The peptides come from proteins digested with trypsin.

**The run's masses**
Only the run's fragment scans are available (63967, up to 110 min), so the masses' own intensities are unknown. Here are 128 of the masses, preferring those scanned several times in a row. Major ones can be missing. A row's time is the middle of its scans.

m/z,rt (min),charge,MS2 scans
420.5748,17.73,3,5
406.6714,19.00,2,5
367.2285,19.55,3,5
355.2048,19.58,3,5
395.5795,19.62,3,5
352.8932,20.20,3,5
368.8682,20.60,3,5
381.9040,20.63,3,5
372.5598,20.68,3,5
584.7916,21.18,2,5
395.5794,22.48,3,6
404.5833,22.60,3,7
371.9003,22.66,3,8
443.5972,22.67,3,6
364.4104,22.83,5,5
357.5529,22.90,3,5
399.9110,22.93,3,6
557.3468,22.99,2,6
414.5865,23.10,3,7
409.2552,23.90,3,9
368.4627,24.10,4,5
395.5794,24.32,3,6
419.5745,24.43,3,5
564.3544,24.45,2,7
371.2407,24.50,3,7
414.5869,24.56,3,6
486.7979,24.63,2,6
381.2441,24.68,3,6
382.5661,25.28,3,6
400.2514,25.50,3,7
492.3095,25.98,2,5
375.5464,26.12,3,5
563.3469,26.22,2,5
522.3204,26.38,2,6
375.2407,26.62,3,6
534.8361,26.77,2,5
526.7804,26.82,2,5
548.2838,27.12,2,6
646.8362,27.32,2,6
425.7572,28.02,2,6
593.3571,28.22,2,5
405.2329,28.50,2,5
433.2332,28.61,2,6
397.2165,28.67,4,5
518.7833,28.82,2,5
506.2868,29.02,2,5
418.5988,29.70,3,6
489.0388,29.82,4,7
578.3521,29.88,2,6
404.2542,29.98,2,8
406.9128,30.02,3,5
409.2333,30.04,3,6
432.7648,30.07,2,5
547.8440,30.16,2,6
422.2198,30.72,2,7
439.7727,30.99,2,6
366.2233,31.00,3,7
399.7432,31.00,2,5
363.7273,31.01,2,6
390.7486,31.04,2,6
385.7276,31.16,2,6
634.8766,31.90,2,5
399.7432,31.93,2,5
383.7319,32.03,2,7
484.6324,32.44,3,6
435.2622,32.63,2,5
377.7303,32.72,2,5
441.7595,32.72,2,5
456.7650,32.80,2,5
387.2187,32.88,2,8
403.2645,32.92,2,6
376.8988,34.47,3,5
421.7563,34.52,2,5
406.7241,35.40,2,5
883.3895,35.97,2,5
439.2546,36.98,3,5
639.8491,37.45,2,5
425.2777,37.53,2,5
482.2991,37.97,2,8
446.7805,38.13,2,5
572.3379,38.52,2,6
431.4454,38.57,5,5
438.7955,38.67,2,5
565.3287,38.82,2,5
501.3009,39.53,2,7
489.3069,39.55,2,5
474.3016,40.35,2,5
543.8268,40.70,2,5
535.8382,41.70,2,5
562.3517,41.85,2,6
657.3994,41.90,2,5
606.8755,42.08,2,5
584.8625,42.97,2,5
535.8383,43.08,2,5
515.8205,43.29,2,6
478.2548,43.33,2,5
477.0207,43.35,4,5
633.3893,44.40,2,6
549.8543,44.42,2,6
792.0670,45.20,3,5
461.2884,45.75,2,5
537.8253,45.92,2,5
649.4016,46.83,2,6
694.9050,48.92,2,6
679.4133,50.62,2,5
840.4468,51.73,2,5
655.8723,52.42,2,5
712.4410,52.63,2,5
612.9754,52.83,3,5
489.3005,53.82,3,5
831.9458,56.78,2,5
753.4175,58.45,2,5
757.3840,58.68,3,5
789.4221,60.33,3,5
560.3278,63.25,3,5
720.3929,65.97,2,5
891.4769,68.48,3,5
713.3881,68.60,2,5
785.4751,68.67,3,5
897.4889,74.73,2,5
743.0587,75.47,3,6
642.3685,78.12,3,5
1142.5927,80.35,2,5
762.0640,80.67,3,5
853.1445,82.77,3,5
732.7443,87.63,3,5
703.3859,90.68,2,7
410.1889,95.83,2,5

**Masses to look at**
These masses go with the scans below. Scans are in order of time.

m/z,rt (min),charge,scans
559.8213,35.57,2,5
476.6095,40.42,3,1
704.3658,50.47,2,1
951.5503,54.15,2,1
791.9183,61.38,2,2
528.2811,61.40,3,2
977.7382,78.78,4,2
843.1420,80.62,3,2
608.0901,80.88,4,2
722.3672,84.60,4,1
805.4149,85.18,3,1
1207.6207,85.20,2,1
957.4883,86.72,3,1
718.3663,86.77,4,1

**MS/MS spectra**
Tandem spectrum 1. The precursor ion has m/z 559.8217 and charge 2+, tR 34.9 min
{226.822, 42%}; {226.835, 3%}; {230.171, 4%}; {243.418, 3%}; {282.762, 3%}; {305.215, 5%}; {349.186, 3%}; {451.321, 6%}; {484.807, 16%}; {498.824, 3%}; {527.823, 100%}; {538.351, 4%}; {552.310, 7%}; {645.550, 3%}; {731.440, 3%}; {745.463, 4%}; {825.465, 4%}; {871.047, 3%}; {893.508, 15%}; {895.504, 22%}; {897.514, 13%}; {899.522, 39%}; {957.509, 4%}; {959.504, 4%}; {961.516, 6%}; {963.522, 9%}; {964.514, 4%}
Peaks accounted for: nothing assigned
Peptide: unknown

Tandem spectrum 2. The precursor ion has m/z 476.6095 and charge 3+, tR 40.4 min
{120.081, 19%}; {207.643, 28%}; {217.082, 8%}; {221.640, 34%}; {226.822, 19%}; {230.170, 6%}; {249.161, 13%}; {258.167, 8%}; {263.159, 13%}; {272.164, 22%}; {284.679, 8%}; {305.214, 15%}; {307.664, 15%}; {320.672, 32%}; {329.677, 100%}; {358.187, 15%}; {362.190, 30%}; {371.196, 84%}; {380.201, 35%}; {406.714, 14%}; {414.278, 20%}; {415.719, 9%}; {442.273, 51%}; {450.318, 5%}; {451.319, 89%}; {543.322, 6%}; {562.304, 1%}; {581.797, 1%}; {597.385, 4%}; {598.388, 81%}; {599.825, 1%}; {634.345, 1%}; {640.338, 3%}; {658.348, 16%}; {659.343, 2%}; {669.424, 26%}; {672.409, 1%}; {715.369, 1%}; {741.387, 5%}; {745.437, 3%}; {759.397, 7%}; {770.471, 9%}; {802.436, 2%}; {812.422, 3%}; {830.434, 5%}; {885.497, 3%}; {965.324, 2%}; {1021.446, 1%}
Peaks accounted for:
120.081  imm. F
217.082  internal TD
221.640  b1(2+)
263.159  b2-H2O(2+)
272.164  b2(2+)
305.214  intact tag
320.672  b3-H2O(2+)
329.677  b3(2+)
371.196  b4-H2O(2+)
380.201  b4(2+)
406.714  b5-H2O(2+)
414.278  a1
415.719  b5(2+)
442.273  b1
451.319  y1
543.322  b2
598.388  y2
640.338  b3-H2O
658.348  b3
669.424  y3
741.387  b4-H2O
759.397  b4
770.471  y4
802.436  a5
812.422  b5-H2O
830.434  b5
885.497  y5
Peptide: [TMTpro]-HTDTAFK[TMTpro], 0.99

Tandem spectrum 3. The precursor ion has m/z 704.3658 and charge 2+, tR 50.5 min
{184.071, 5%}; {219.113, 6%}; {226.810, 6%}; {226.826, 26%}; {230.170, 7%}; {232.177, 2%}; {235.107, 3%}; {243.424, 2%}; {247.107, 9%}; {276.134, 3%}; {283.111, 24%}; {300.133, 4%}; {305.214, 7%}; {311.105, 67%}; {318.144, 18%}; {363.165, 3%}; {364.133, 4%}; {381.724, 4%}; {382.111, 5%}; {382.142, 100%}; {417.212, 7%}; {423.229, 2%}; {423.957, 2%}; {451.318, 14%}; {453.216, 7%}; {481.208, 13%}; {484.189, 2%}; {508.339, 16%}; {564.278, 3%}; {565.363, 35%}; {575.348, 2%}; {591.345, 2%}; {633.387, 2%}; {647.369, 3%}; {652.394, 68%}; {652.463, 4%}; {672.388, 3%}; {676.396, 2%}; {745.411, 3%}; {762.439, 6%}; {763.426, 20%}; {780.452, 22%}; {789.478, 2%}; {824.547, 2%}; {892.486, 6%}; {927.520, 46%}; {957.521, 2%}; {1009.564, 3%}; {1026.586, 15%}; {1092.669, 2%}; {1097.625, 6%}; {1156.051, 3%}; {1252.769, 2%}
Peaks accounted for:
235.107  internal YA
247.107  b2-CH4SO
276.134  internal FQ
283.111  a2
305.214  intact tag
311.105  b2
318.144  b3-CH4SO
363.165  internal FQS
364.133  b3-H2O
381.724  y5-H2O(2+)
382.142  b3
417.212  b4-CH4SO
451.318  y1
453.216  a4
481.208  b4
508.339  y2
564.278  b5-CH4SO
565.363  y3
652.394  y4
762.439  y5-H2O
763.426  y5-NH3
780.452  y5
927.520  y6
1009.564  y7-NH3
1026.586  y7
1097.625  y8
Peptide: M[Oxidation]YAVFQSGGK[TMTpro], 0.99

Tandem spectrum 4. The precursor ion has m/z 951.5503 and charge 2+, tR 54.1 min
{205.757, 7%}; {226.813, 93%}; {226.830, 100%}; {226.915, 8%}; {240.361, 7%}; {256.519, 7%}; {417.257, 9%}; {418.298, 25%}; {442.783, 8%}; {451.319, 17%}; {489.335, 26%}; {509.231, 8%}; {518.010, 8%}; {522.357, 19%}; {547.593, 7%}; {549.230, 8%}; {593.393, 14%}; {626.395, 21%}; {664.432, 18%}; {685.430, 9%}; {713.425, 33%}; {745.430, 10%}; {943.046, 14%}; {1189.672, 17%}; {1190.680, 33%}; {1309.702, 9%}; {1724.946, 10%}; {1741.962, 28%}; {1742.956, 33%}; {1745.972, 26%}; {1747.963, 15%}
Peaks accounted for:
418.298  b1
451.319  y1
489.335  b2
522.357  y2
593.393  y3
626.395  b3
664.432  y4
685.430  a4
713.425  b4
1189.672  y9
1309.702  b10
Peptide: [TMTpro]-LAHSPEEAVAAAK[TMTpro], 0.99

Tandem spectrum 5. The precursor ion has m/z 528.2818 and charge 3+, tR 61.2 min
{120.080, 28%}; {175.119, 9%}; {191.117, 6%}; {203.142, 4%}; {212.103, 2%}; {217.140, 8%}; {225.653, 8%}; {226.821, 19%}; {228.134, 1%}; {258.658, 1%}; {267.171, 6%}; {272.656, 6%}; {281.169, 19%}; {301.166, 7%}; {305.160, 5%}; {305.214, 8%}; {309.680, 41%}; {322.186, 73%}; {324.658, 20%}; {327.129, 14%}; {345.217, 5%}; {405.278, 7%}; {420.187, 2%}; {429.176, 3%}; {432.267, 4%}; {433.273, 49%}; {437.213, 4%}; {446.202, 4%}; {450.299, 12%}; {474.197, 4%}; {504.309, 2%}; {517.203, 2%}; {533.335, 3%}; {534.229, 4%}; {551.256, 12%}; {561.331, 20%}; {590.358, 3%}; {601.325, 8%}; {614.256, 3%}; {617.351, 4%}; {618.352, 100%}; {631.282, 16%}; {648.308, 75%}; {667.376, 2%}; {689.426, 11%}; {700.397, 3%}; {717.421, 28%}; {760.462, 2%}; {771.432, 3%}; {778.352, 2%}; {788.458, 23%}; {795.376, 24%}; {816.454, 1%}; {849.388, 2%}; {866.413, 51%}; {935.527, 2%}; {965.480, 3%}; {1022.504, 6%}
Peaks accounted for:
120.080  imm. F
175.119  y1
212.103  internal PN
228.134  internal GVA
305.160  y2-NH3
305.214  intact tag
322.186  y2
324.658  y5(2+)
327.129  internal PND
405.278  a1
420.187  y3-NH3
433.273  b1
437.213  y3
474.197  internal FPND
533.335  a2
534.229  y4-NH3
551.256  y4
561.331  b2
590.358  a3
601.325  b3-NH3
618.352  b3
631.282  y5-NH3
648.308  y5
689.426  a4
700.397  b4-NH3
717.421  b4
760.462  a5
771.432  b5-NH3
778.352  y6-NH3
788.458  b5
795.376  y6
849.388  y7-NH3
866.413  y7
935.527  b6
965.480  y8
1022.504  y9
Peptide: [TMTpro]-QQGVAFPNDFR, 0.99

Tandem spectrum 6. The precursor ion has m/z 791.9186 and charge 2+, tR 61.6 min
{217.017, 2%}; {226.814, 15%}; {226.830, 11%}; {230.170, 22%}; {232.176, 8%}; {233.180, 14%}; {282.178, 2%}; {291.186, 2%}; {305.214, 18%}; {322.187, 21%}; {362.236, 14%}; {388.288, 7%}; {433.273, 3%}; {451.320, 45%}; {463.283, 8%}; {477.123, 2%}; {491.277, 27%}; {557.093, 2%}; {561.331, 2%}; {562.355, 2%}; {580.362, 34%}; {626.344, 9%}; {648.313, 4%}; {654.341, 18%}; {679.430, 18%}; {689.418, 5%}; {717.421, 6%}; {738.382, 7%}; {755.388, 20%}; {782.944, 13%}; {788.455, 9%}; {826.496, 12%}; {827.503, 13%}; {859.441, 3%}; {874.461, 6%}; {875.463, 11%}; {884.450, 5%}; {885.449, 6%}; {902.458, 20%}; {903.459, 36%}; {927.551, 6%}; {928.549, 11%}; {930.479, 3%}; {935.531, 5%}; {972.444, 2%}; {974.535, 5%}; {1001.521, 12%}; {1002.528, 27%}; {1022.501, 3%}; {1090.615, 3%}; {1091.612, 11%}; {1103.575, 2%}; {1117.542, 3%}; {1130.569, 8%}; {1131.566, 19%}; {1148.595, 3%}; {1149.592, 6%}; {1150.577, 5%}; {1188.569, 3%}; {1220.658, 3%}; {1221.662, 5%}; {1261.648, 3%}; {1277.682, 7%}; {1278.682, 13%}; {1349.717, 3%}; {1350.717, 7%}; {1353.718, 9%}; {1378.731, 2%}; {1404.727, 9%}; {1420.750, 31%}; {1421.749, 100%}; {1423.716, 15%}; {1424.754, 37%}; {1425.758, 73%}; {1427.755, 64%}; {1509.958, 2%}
Same neutral mass as scan 5, in a different charge state and at about the same time. The peaks in common include scan 5's b1, b2, b4, b5, b6, y2, y5 and y9.
Peaks accounted for:
305.214  intact tag
322.187  y2
433.273  b1
561.331  b2
648.313  y5
717.421  b4
788.455  b5
935.531  b6
1022.501  y9
1150.577  y10
1261.648  b9
Peptide: [TMTpro]-QQGVAFPNDFR, 0.90

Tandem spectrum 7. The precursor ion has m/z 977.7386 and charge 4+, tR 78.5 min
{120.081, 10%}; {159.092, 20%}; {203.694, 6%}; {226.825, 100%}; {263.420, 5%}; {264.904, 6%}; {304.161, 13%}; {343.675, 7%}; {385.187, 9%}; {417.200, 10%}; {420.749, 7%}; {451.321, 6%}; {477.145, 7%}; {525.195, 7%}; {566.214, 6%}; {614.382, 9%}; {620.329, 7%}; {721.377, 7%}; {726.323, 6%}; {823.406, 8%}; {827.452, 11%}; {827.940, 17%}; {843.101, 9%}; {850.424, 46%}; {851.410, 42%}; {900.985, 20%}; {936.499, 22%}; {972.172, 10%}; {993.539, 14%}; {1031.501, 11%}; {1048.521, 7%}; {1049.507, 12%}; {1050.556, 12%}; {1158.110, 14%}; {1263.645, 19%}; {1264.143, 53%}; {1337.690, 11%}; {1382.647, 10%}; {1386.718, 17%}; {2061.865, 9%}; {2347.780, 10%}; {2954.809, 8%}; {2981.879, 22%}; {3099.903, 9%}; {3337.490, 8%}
Peaks accounted for:
120.081  imm. F
159.092  imm. W
385.187  internal PTW
451.321  y1
614.382  y2
620.329  b3
721.377  b4
827.452  y12(2+)
843.101  y20(3+)
850.424  b5
900.985  y13(2+)
936.499  y14(2+)
1031.501  b7-NH3
1048.521  b7
1050.556  y16(2+)
1158.110  y18(2+)
1264.143  y20(2+)
1337.690  y21(2+)
Peptide: [TMTpro]-SNNTEPTWFPDSQN[Deamidated]LAFTSDQAGRPQVYK[TMTpro], 0.60

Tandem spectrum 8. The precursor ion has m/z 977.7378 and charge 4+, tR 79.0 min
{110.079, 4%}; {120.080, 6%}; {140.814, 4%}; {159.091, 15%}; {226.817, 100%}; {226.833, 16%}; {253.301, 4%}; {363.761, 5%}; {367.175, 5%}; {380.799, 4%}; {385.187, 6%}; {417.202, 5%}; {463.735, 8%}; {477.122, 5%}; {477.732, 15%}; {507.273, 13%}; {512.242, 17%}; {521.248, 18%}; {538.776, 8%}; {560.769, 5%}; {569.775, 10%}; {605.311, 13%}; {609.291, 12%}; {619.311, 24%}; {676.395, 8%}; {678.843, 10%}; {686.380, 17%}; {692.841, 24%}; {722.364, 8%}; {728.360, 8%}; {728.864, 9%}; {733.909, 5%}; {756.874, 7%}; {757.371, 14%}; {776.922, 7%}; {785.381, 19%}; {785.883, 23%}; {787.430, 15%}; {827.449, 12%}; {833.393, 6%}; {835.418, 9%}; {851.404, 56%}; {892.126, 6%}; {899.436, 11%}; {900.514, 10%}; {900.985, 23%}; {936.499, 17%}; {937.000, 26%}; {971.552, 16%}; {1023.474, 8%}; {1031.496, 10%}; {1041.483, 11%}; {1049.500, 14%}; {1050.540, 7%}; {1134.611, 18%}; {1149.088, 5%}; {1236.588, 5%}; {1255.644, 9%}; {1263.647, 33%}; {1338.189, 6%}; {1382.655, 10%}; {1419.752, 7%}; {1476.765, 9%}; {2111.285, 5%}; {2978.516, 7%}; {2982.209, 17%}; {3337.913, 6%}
Peaks accounted for:
120.080  imm. F
159.091  imm. W
367.175  internal PTW-H2O
385.187  internal PTW
507.273  b2
722.364  b4
776.922  y11(2+)
827.449  y12(2+)
833.393  b5-H2O
851.404  b5
900.985  y13(2+)
936.499  y14(2+)
937.000  y14(2+) iso1
1031.496  b7-H2O
1049.500  b7
1149.088  y18-NH3(2+)
1263.647  y20(2+)
1382.655  b9
Peptide: [TMTpro]-SN[Deamidated]NTEPTWFPDSQNLAFTSDQAGRPQVYK[TMTpro], 0.85

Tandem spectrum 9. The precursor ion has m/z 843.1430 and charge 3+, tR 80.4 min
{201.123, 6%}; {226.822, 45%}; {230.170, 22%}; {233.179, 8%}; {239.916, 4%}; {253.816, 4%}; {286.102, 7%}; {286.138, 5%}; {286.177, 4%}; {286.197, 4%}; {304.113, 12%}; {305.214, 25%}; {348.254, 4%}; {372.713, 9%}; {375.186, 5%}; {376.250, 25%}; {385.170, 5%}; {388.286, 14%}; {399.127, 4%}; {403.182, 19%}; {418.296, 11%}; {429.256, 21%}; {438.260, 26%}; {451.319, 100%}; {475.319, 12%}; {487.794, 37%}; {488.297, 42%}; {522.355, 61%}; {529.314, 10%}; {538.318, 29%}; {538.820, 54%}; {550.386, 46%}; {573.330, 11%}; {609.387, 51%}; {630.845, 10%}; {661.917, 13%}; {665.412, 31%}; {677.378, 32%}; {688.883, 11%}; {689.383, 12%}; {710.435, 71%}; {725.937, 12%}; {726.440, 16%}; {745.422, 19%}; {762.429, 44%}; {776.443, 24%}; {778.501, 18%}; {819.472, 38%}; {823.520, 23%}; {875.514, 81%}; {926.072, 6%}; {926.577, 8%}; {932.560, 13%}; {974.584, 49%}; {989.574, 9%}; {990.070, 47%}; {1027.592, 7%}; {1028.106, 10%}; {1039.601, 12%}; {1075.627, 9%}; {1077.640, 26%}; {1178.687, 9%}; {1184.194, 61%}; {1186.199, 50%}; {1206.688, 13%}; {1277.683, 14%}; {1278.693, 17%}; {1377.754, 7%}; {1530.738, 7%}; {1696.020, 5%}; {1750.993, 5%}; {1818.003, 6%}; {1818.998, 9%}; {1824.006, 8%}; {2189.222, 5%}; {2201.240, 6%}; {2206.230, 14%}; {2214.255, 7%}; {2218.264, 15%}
Peaks accounted for:
286.102  internal TSD-H2O
286.138  internal DVA
286.177  internal AIT
304.113  internal TSD
305.214  intact tag
403.182  internal VTSD
418.296  b1
451.319  y1
522.355  y2
609.387  y3
710.435  y4
762.429  b5
823.520  y5
875.514  b6
974.584  b7
1075.627  b8
1277.683  b10
1278.693  b10 iso1
Peptide: [TMTpro]-IADGTIVTSDVADAAITSAK[TMTpro], 0.99
Probably mixed in: [TMTpro]-AVSDVLK[TMTpro]EGEIIDVK[TMTpro], charge 3, m/z 843.18; its peaks: b2 475.319, y2 550.386, y3 665.412, b4 677.378, b5 776.443, y4 778.501, y7 1077.640, y8 1206.688

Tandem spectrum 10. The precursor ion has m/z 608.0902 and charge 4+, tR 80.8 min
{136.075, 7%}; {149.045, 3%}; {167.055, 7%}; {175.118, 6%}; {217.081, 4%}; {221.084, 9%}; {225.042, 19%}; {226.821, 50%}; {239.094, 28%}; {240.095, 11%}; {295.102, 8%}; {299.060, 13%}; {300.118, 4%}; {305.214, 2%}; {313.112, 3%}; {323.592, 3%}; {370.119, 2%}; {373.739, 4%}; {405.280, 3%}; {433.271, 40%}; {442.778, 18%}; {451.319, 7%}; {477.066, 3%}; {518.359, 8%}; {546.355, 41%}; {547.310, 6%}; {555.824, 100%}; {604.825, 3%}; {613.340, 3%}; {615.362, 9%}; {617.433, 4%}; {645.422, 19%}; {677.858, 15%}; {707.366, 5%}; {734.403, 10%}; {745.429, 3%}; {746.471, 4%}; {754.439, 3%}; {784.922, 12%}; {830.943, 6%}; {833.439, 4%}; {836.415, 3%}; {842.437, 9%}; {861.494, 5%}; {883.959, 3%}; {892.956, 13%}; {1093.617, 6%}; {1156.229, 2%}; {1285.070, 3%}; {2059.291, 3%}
Peaks accounted for:
175.118  y1
217.081  internal TD
305.214  intact tag
405.280  a1
433.271  b1
442.778  y7(2+)
518.359  a2
546.355  b2
547.310  y9-NH3(2+)
555.824  y9(2+)
604.825  y10-NH3(2+)
613.340  y10(2+)
615.362  y5
617.433  a3
645.422  b3
677.858  y11(2+)
734.403  y12(2+)
746.471  b4
754.439  y6-NH3
784.922  y13(2+)
833.439  y14-H2O(2+)
842.437  y14(2+)
861.494  b5
883.959  y15-H2O(2+)
892.956  y15(2+)
1093.617  y9-NH3
Peptide: [TMTpro]-QLVTDTLEDPEIRPMVLR, 0.99

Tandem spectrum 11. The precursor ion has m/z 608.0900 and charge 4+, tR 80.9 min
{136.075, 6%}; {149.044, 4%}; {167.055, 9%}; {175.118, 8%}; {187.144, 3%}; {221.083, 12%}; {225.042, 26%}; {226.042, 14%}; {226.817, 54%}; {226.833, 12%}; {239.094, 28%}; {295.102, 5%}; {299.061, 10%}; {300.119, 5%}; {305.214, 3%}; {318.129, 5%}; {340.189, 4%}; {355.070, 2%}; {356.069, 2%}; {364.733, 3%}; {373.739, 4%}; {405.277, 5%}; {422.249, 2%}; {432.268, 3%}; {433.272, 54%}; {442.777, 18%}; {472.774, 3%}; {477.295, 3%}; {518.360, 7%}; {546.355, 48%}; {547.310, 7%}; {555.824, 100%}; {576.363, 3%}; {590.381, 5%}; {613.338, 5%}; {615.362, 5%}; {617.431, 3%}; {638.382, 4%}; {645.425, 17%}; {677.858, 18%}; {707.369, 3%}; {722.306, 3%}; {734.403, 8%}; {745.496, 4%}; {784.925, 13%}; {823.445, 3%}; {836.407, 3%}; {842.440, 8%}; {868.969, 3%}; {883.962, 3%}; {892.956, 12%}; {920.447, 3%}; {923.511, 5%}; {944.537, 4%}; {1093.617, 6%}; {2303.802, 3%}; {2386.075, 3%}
Same precursor as scan 10 and at about the same time. Shared peaks include that scan's y7(2+), y9(2+), y10(2+), y11(2+), y12(2+), y13(2+), y14(2+) and y15(2+).
Peaks accounted for:
175.118  y1
300.119  internal TDT-H2O
305.214  intact tag
318.129  internal TDT
405.277  a1
433.272  b1
442.777  y7(2+)
518.360  a2
546.355  b2
547.310  y9-NH3(2+)
555.824  y9(2+)
613.338  y10(2+)
615.362  y5
617.431  a3
645.425  b3
677.858  y11(2+)
734.403  y12(2+)
784.925  y13(2+)
842.440  y14(2+)
883.962  y15-H2O(2+)
892.956  y15(2+)
944.537  b6-H2O
1093.617  y9-NH3
Peptide: [TMTpro]-QLVTDTLEDPEIRPMVLR, 0.99

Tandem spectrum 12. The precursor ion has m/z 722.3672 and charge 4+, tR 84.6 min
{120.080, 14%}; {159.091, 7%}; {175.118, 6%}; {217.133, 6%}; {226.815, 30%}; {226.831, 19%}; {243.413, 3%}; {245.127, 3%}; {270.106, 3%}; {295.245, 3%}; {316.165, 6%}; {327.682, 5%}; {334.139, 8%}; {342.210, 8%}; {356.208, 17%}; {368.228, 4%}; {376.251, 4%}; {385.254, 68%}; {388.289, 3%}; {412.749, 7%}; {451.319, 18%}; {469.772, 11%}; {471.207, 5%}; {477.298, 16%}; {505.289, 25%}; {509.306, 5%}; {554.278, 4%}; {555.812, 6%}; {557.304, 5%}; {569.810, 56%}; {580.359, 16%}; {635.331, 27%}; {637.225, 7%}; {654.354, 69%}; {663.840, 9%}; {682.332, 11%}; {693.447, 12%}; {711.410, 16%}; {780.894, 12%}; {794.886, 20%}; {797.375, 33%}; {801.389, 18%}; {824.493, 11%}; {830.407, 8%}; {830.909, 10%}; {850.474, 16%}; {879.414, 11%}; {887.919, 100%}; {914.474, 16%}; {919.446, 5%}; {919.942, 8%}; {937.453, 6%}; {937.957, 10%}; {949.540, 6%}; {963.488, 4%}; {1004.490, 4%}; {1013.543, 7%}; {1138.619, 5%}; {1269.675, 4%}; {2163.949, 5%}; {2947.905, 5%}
Peaks accounted for:
120.080  imm. F
175.118  y1
270.106  internal PGD
327.682  y6(2+)
334.139  internal DFA
356.208  b4(2+)
368.228  y3-NH3
376.251  b1
385.254  y3
412.749  b5(2+)
469.772  b6(2+)
477.298  b2
505.289  b7(2+)
557.304  y5
569.810  b8(2+)
635.331  b9(2+)
654.354  y6
663.840  b10(2+)
711.410  b4
780.894  y14(2+)
794.886  b12(2+)
801.389  y7
824.493  b5
830.407  b13(2+)
830.909  b13(2+) iso1
850.474  y8-CH4SO
879.414  b14-NH3(2+)
887.919  b14(2+)
914.474  y8
937.453  b15(2+)
937.957  b15(2+) iso1
949.540  y9-CH4SO
1013.543  y9
1138.619  b8
Peptide: [TMTpro]-ATPHINAEMGDFADVVLM[Oxidation]PGDPLR, 0.99

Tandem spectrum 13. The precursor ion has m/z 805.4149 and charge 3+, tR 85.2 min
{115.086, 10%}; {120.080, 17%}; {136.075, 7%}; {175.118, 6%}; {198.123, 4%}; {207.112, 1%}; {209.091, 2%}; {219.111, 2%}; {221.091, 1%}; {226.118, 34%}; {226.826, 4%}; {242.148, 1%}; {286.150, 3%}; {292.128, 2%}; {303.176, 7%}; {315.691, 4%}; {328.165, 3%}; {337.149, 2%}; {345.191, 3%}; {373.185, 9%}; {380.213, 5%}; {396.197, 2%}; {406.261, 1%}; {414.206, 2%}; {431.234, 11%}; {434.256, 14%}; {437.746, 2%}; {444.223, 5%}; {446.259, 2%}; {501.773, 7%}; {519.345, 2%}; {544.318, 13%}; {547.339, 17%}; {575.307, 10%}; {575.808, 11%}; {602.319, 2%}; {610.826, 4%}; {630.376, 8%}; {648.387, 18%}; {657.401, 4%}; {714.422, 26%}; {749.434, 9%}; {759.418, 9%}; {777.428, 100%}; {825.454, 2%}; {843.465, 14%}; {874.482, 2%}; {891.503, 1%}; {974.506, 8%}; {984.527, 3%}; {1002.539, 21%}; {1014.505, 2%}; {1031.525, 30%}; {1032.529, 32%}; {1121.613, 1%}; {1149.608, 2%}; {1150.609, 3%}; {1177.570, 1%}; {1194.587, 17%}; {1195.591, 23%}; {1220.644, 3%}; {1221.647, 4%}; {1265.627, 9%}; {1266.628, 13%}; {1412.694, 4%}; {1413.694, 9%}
Peaks accounted for:
120.080  imm. F
136.075  imm. Y
175.118  y1
198.123  internal PQ-CO
219.111  internal FA
221.091  internal YG
226.118  internal PQ
242.148  internal LQ
286.150  y2-NH3
292.128  internal AYG
303.176  y2
373.185  internal PQF
406.261  a1
414.206  y3-NH3
431.234  y3
434.256  b1
444.223  internal PQFA
519.345  a2
544.318  y4
547.339  b2
630.376  b3-H2O
648.387  b3
657.401  y5
714.422  y6
749.434  a4
759.418  b4-H2O
777.428  b4
825.454  y7-H2O
843.465  y7
874.482  b5
974.506  y8
984.527  b6-H2O
1002.539  b6
1014.505  y9-NH3
1031.525  y9
1032.529  y9 iso1
1121.613  a7
1149.608  b7
1150.609  b7 iso1
1177.570  y10-NH3
1194.587  y10
1195.591  y10 iso1
1220.644  b8
1221.647  b8 iso1
1265.627  y11
1412.694  y12
Peptide: [TMTpro]-EITEPQFAYGMEGLLQQR, 0.99

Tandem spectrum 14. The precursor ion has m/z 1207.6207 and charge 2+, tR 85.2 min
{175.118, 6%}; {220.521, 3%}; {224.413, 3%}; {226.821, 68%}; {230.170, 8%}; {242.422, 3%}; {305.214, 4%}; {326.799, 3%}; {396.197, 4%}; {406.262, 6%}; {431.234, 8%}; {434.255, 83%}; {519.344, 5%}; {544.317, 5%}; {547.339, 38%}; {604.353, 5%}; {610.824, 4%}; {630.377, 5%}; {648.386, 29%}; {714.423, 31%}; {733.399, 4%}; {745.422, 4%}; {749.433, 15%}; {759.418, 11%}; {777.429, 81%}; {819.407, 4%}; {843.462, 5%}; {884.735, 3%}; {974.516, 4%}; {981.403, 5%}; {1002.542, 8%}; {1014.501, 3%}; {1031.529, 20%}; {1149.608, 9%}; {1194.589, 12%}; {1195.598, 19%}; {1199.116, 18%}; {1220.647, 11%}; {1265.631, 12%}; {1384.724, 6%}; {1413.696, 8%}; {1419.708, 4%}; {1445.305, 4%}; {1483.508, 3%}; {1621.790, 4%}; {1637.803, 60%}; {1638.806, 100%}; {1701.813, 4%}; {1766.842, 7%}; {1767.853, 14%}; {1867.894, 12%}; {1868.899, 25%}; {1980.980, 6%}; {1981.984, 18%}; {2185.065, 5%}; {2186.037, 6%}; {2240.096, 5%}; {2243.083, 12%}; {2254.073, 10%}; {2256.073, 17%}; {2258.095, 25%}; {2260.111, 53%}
The same neutral mass as scan 13, in a different charge state and at about the same time. Recurring here: that scan's y1, y3, y4, y6, y7, y9, y10 and y11.
Peaks accounted for:
175.118  y1
305.214  intact tag
406.262  a1
431.234  y3
434.255  b1
519.344  a2
544.317  y4
547.339  b2
630.377  b3-H2O
648.386  b3
714.423  y6
749.433  a4
759.418  b4-H2O
777.429  b4
819.407  y14(2+)
843.462  y7
1002.542  b6
1014.501  y9-NH3
1031.529  y9
1149.608  b7
1194.589  y10
1220.647  b8
1265.631  y11
1637.803  y14
1638.806  y14 iso1
1766.842  y15
1767.853  y15 iso1
1867.894  y16
1868.899  y16 iso1
1980.980  y17
2240.096  b17
Peptide: [TMTpro]-EITEPQFAYGMEGLLQQR, 0.99

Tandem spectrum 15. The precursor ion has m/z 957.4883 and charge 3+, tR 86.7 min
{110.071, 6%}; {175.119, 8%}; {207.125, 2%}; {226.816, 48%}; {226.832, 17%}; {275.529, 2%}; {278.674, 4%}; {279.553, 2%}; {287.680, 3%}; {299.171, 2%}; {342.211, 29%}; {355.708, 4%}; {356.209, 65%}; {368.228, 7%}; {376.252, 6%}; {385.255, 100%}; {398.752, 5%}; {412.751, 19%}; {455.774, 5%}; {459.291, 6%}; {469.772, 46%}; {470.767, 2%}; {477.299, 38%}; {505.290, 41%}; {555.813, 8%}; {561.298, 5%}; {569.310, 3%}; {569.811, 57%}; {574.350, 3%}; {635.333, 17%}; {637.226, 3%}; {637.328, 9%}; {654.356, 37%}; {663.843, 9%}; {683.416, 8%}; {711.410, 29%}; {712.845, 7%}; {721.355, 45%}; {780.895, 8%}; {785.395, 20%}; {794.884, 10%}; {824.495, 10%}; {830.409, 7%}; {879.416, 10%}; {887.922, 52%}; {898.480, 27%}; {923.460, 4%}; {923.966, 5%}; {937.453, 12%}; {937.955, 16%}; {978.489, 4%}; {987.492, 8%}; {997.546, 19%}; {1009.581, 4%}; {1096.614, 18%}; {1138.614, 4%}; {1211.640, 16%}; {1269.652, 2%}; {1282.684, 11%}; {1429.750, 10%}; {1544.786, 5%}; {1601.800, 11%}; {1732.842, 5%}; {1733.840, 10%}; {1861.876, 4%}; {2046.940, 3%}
Compared with scan 12, this peptide measures about 16.00 Da lighter. Recurring here: scan 12's b10(2+), b12(2+), b13(2+), b14(2+), b15(2+), y1, y3 and y6. Shifted by that mass: that scan's y7 to 785.395, y8 to 898.480, y9 to 997.546.
Peaks accounted for:
110.071  imm. H
175.119  y1
299.171  internal INA
356.209  b4(2+)
368.228  y3-NH3
376.252  b1
385.255  y3
412.751  b5(2+)
459.291  b2-H2O
469.772  b6(2+)
477.299  b2
505.290  b7(2+)
561.298  b8-NH3(2+)
569.811  b8(2+)
574.350  b3
635.333  b9(2+)
637.328  y6-NH3
654.356  y6
663.843  b10(2+)
683.416  a4
711.410  b4
712.845  b11-NH3(2+)
721.355  b11(2+)
785.395  y7
794.884  b12(2+)
824.495  b5
830.409  b13(2+)
879.416  b14-NH3(2+)
887.922  b14(2+)
898.480  y8
937.453  b15(2+)
937.955  b15(2+) iso1
997.546  y9
1009.581  b7
1096.614  y10
1138.614  b8
1211.640  y11
1269.652  b9
1282.684  y12
1429.750  y13
1544.786  y14
1601.800  y15
1732.842  y16
1861.876  y17
Peptide: [TMTpro]-ATPHINAEMGDFADVVLMPGDPLR, 0.99

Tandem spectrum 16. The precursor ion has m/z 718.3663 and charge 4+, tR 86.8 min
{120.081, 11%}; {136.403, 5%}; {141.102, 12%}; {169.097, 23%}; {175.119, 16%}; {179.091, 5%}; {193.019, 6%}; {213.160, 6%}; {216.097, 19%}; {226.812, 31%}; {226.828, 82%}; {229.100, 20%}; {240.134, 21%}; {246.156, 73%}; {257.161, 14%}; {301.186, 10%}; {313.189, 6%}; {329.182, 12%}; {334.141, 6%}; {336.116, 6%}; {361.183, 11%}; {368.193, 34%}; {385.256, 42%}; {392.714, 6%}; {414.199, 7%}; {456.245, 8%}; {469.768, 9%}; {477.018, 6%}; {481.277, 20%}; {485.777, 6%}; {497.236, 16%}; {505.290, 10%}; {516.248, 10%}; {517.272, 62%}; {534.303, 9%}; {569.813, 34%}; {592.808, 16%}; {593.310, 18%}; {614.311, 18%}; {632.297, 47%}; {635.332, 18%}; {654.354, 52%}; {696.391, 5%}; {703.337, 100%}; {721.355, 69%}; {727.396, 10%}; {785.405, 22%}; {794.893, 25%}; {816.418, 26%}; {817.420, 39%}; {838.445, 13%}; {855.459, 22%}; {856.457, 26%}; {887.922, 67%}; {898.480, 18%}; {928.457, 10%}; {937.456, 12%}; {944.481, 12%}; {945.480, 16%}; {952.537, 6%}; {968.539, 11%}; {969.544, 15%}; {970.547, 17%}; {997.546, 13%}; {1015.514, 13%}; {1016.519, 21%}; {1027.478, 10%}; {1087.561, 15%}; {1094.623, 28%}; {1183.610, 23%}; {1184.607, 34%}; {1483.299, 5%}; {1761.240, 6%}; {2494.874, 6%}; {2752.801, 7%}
The same neutral mass as scan 15, in a different charge state and at about the same time. The peaks in common include scan 15's b12(2+), b14(2+), b15(2+), y1, y3, y6, y8 and y9.
Peaks accounted for:
120.081  imm. F
175.119  y1
334.141  internal DFA
385.256  y3
469.768  b6(2+)
505.290  b7(2+)
569.813  b8(2+)
635.332  b9(2+)
654.354  y6
721.355  b11(2+)
794.893  b12(2+)
887.922  b14(2+)
898.480  y8
928.457  b15-H2O(2+)
937.456  b15(2+)
997.546  y9
Peptide: [TMTpro]-ATPHINAEMGDFADVVLMPGDPLR, 0.99

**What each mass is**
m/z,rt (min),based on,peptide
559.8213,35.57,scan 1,not assigned
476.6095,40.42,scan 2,[TMTpro]-HTDTAFK[TMTpro]
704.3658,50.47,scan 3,M[Oxidation]YAVFQSGGK[TMTpro]
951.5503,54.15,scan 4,[TMTpro]-LAHSPEEAVAAAK[TMTpro]
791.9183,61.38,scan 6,[TMTpro]-QQGVAFPNDFR
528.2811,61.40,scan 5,[TMTpro]-QQGVAFPNDFR
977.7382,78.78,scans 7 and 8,[TMTpro]-SN[Deamidated]NTEPTWFPDSQNLAFTSDQAGRPQVYK[TMTpro]
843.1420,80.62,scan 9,[TMTpro]-IADGTIVTSDVADAAITSAK[TMTpro]
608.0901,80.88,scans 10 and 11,[TMTpro]-QLVTDTLEDPEIRPMVLR
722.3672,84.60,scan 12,[TMTpro]-ATPHINAEMGDFADVVLM[Oxidation]PGDPLR
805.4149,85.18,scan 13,[TMTpro]-EITEPQFAYGMEGLLQQR
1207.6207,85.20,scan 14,[TMTpro]-EITEPQFAYGMEGLLQQR
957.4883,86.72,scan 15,[TMTpro]-ATPHINAEMGDFADVVLMPGDPLR
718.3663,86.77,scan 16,[TMTpro]-ATPHINAEMGDFADVVLMPGDPLR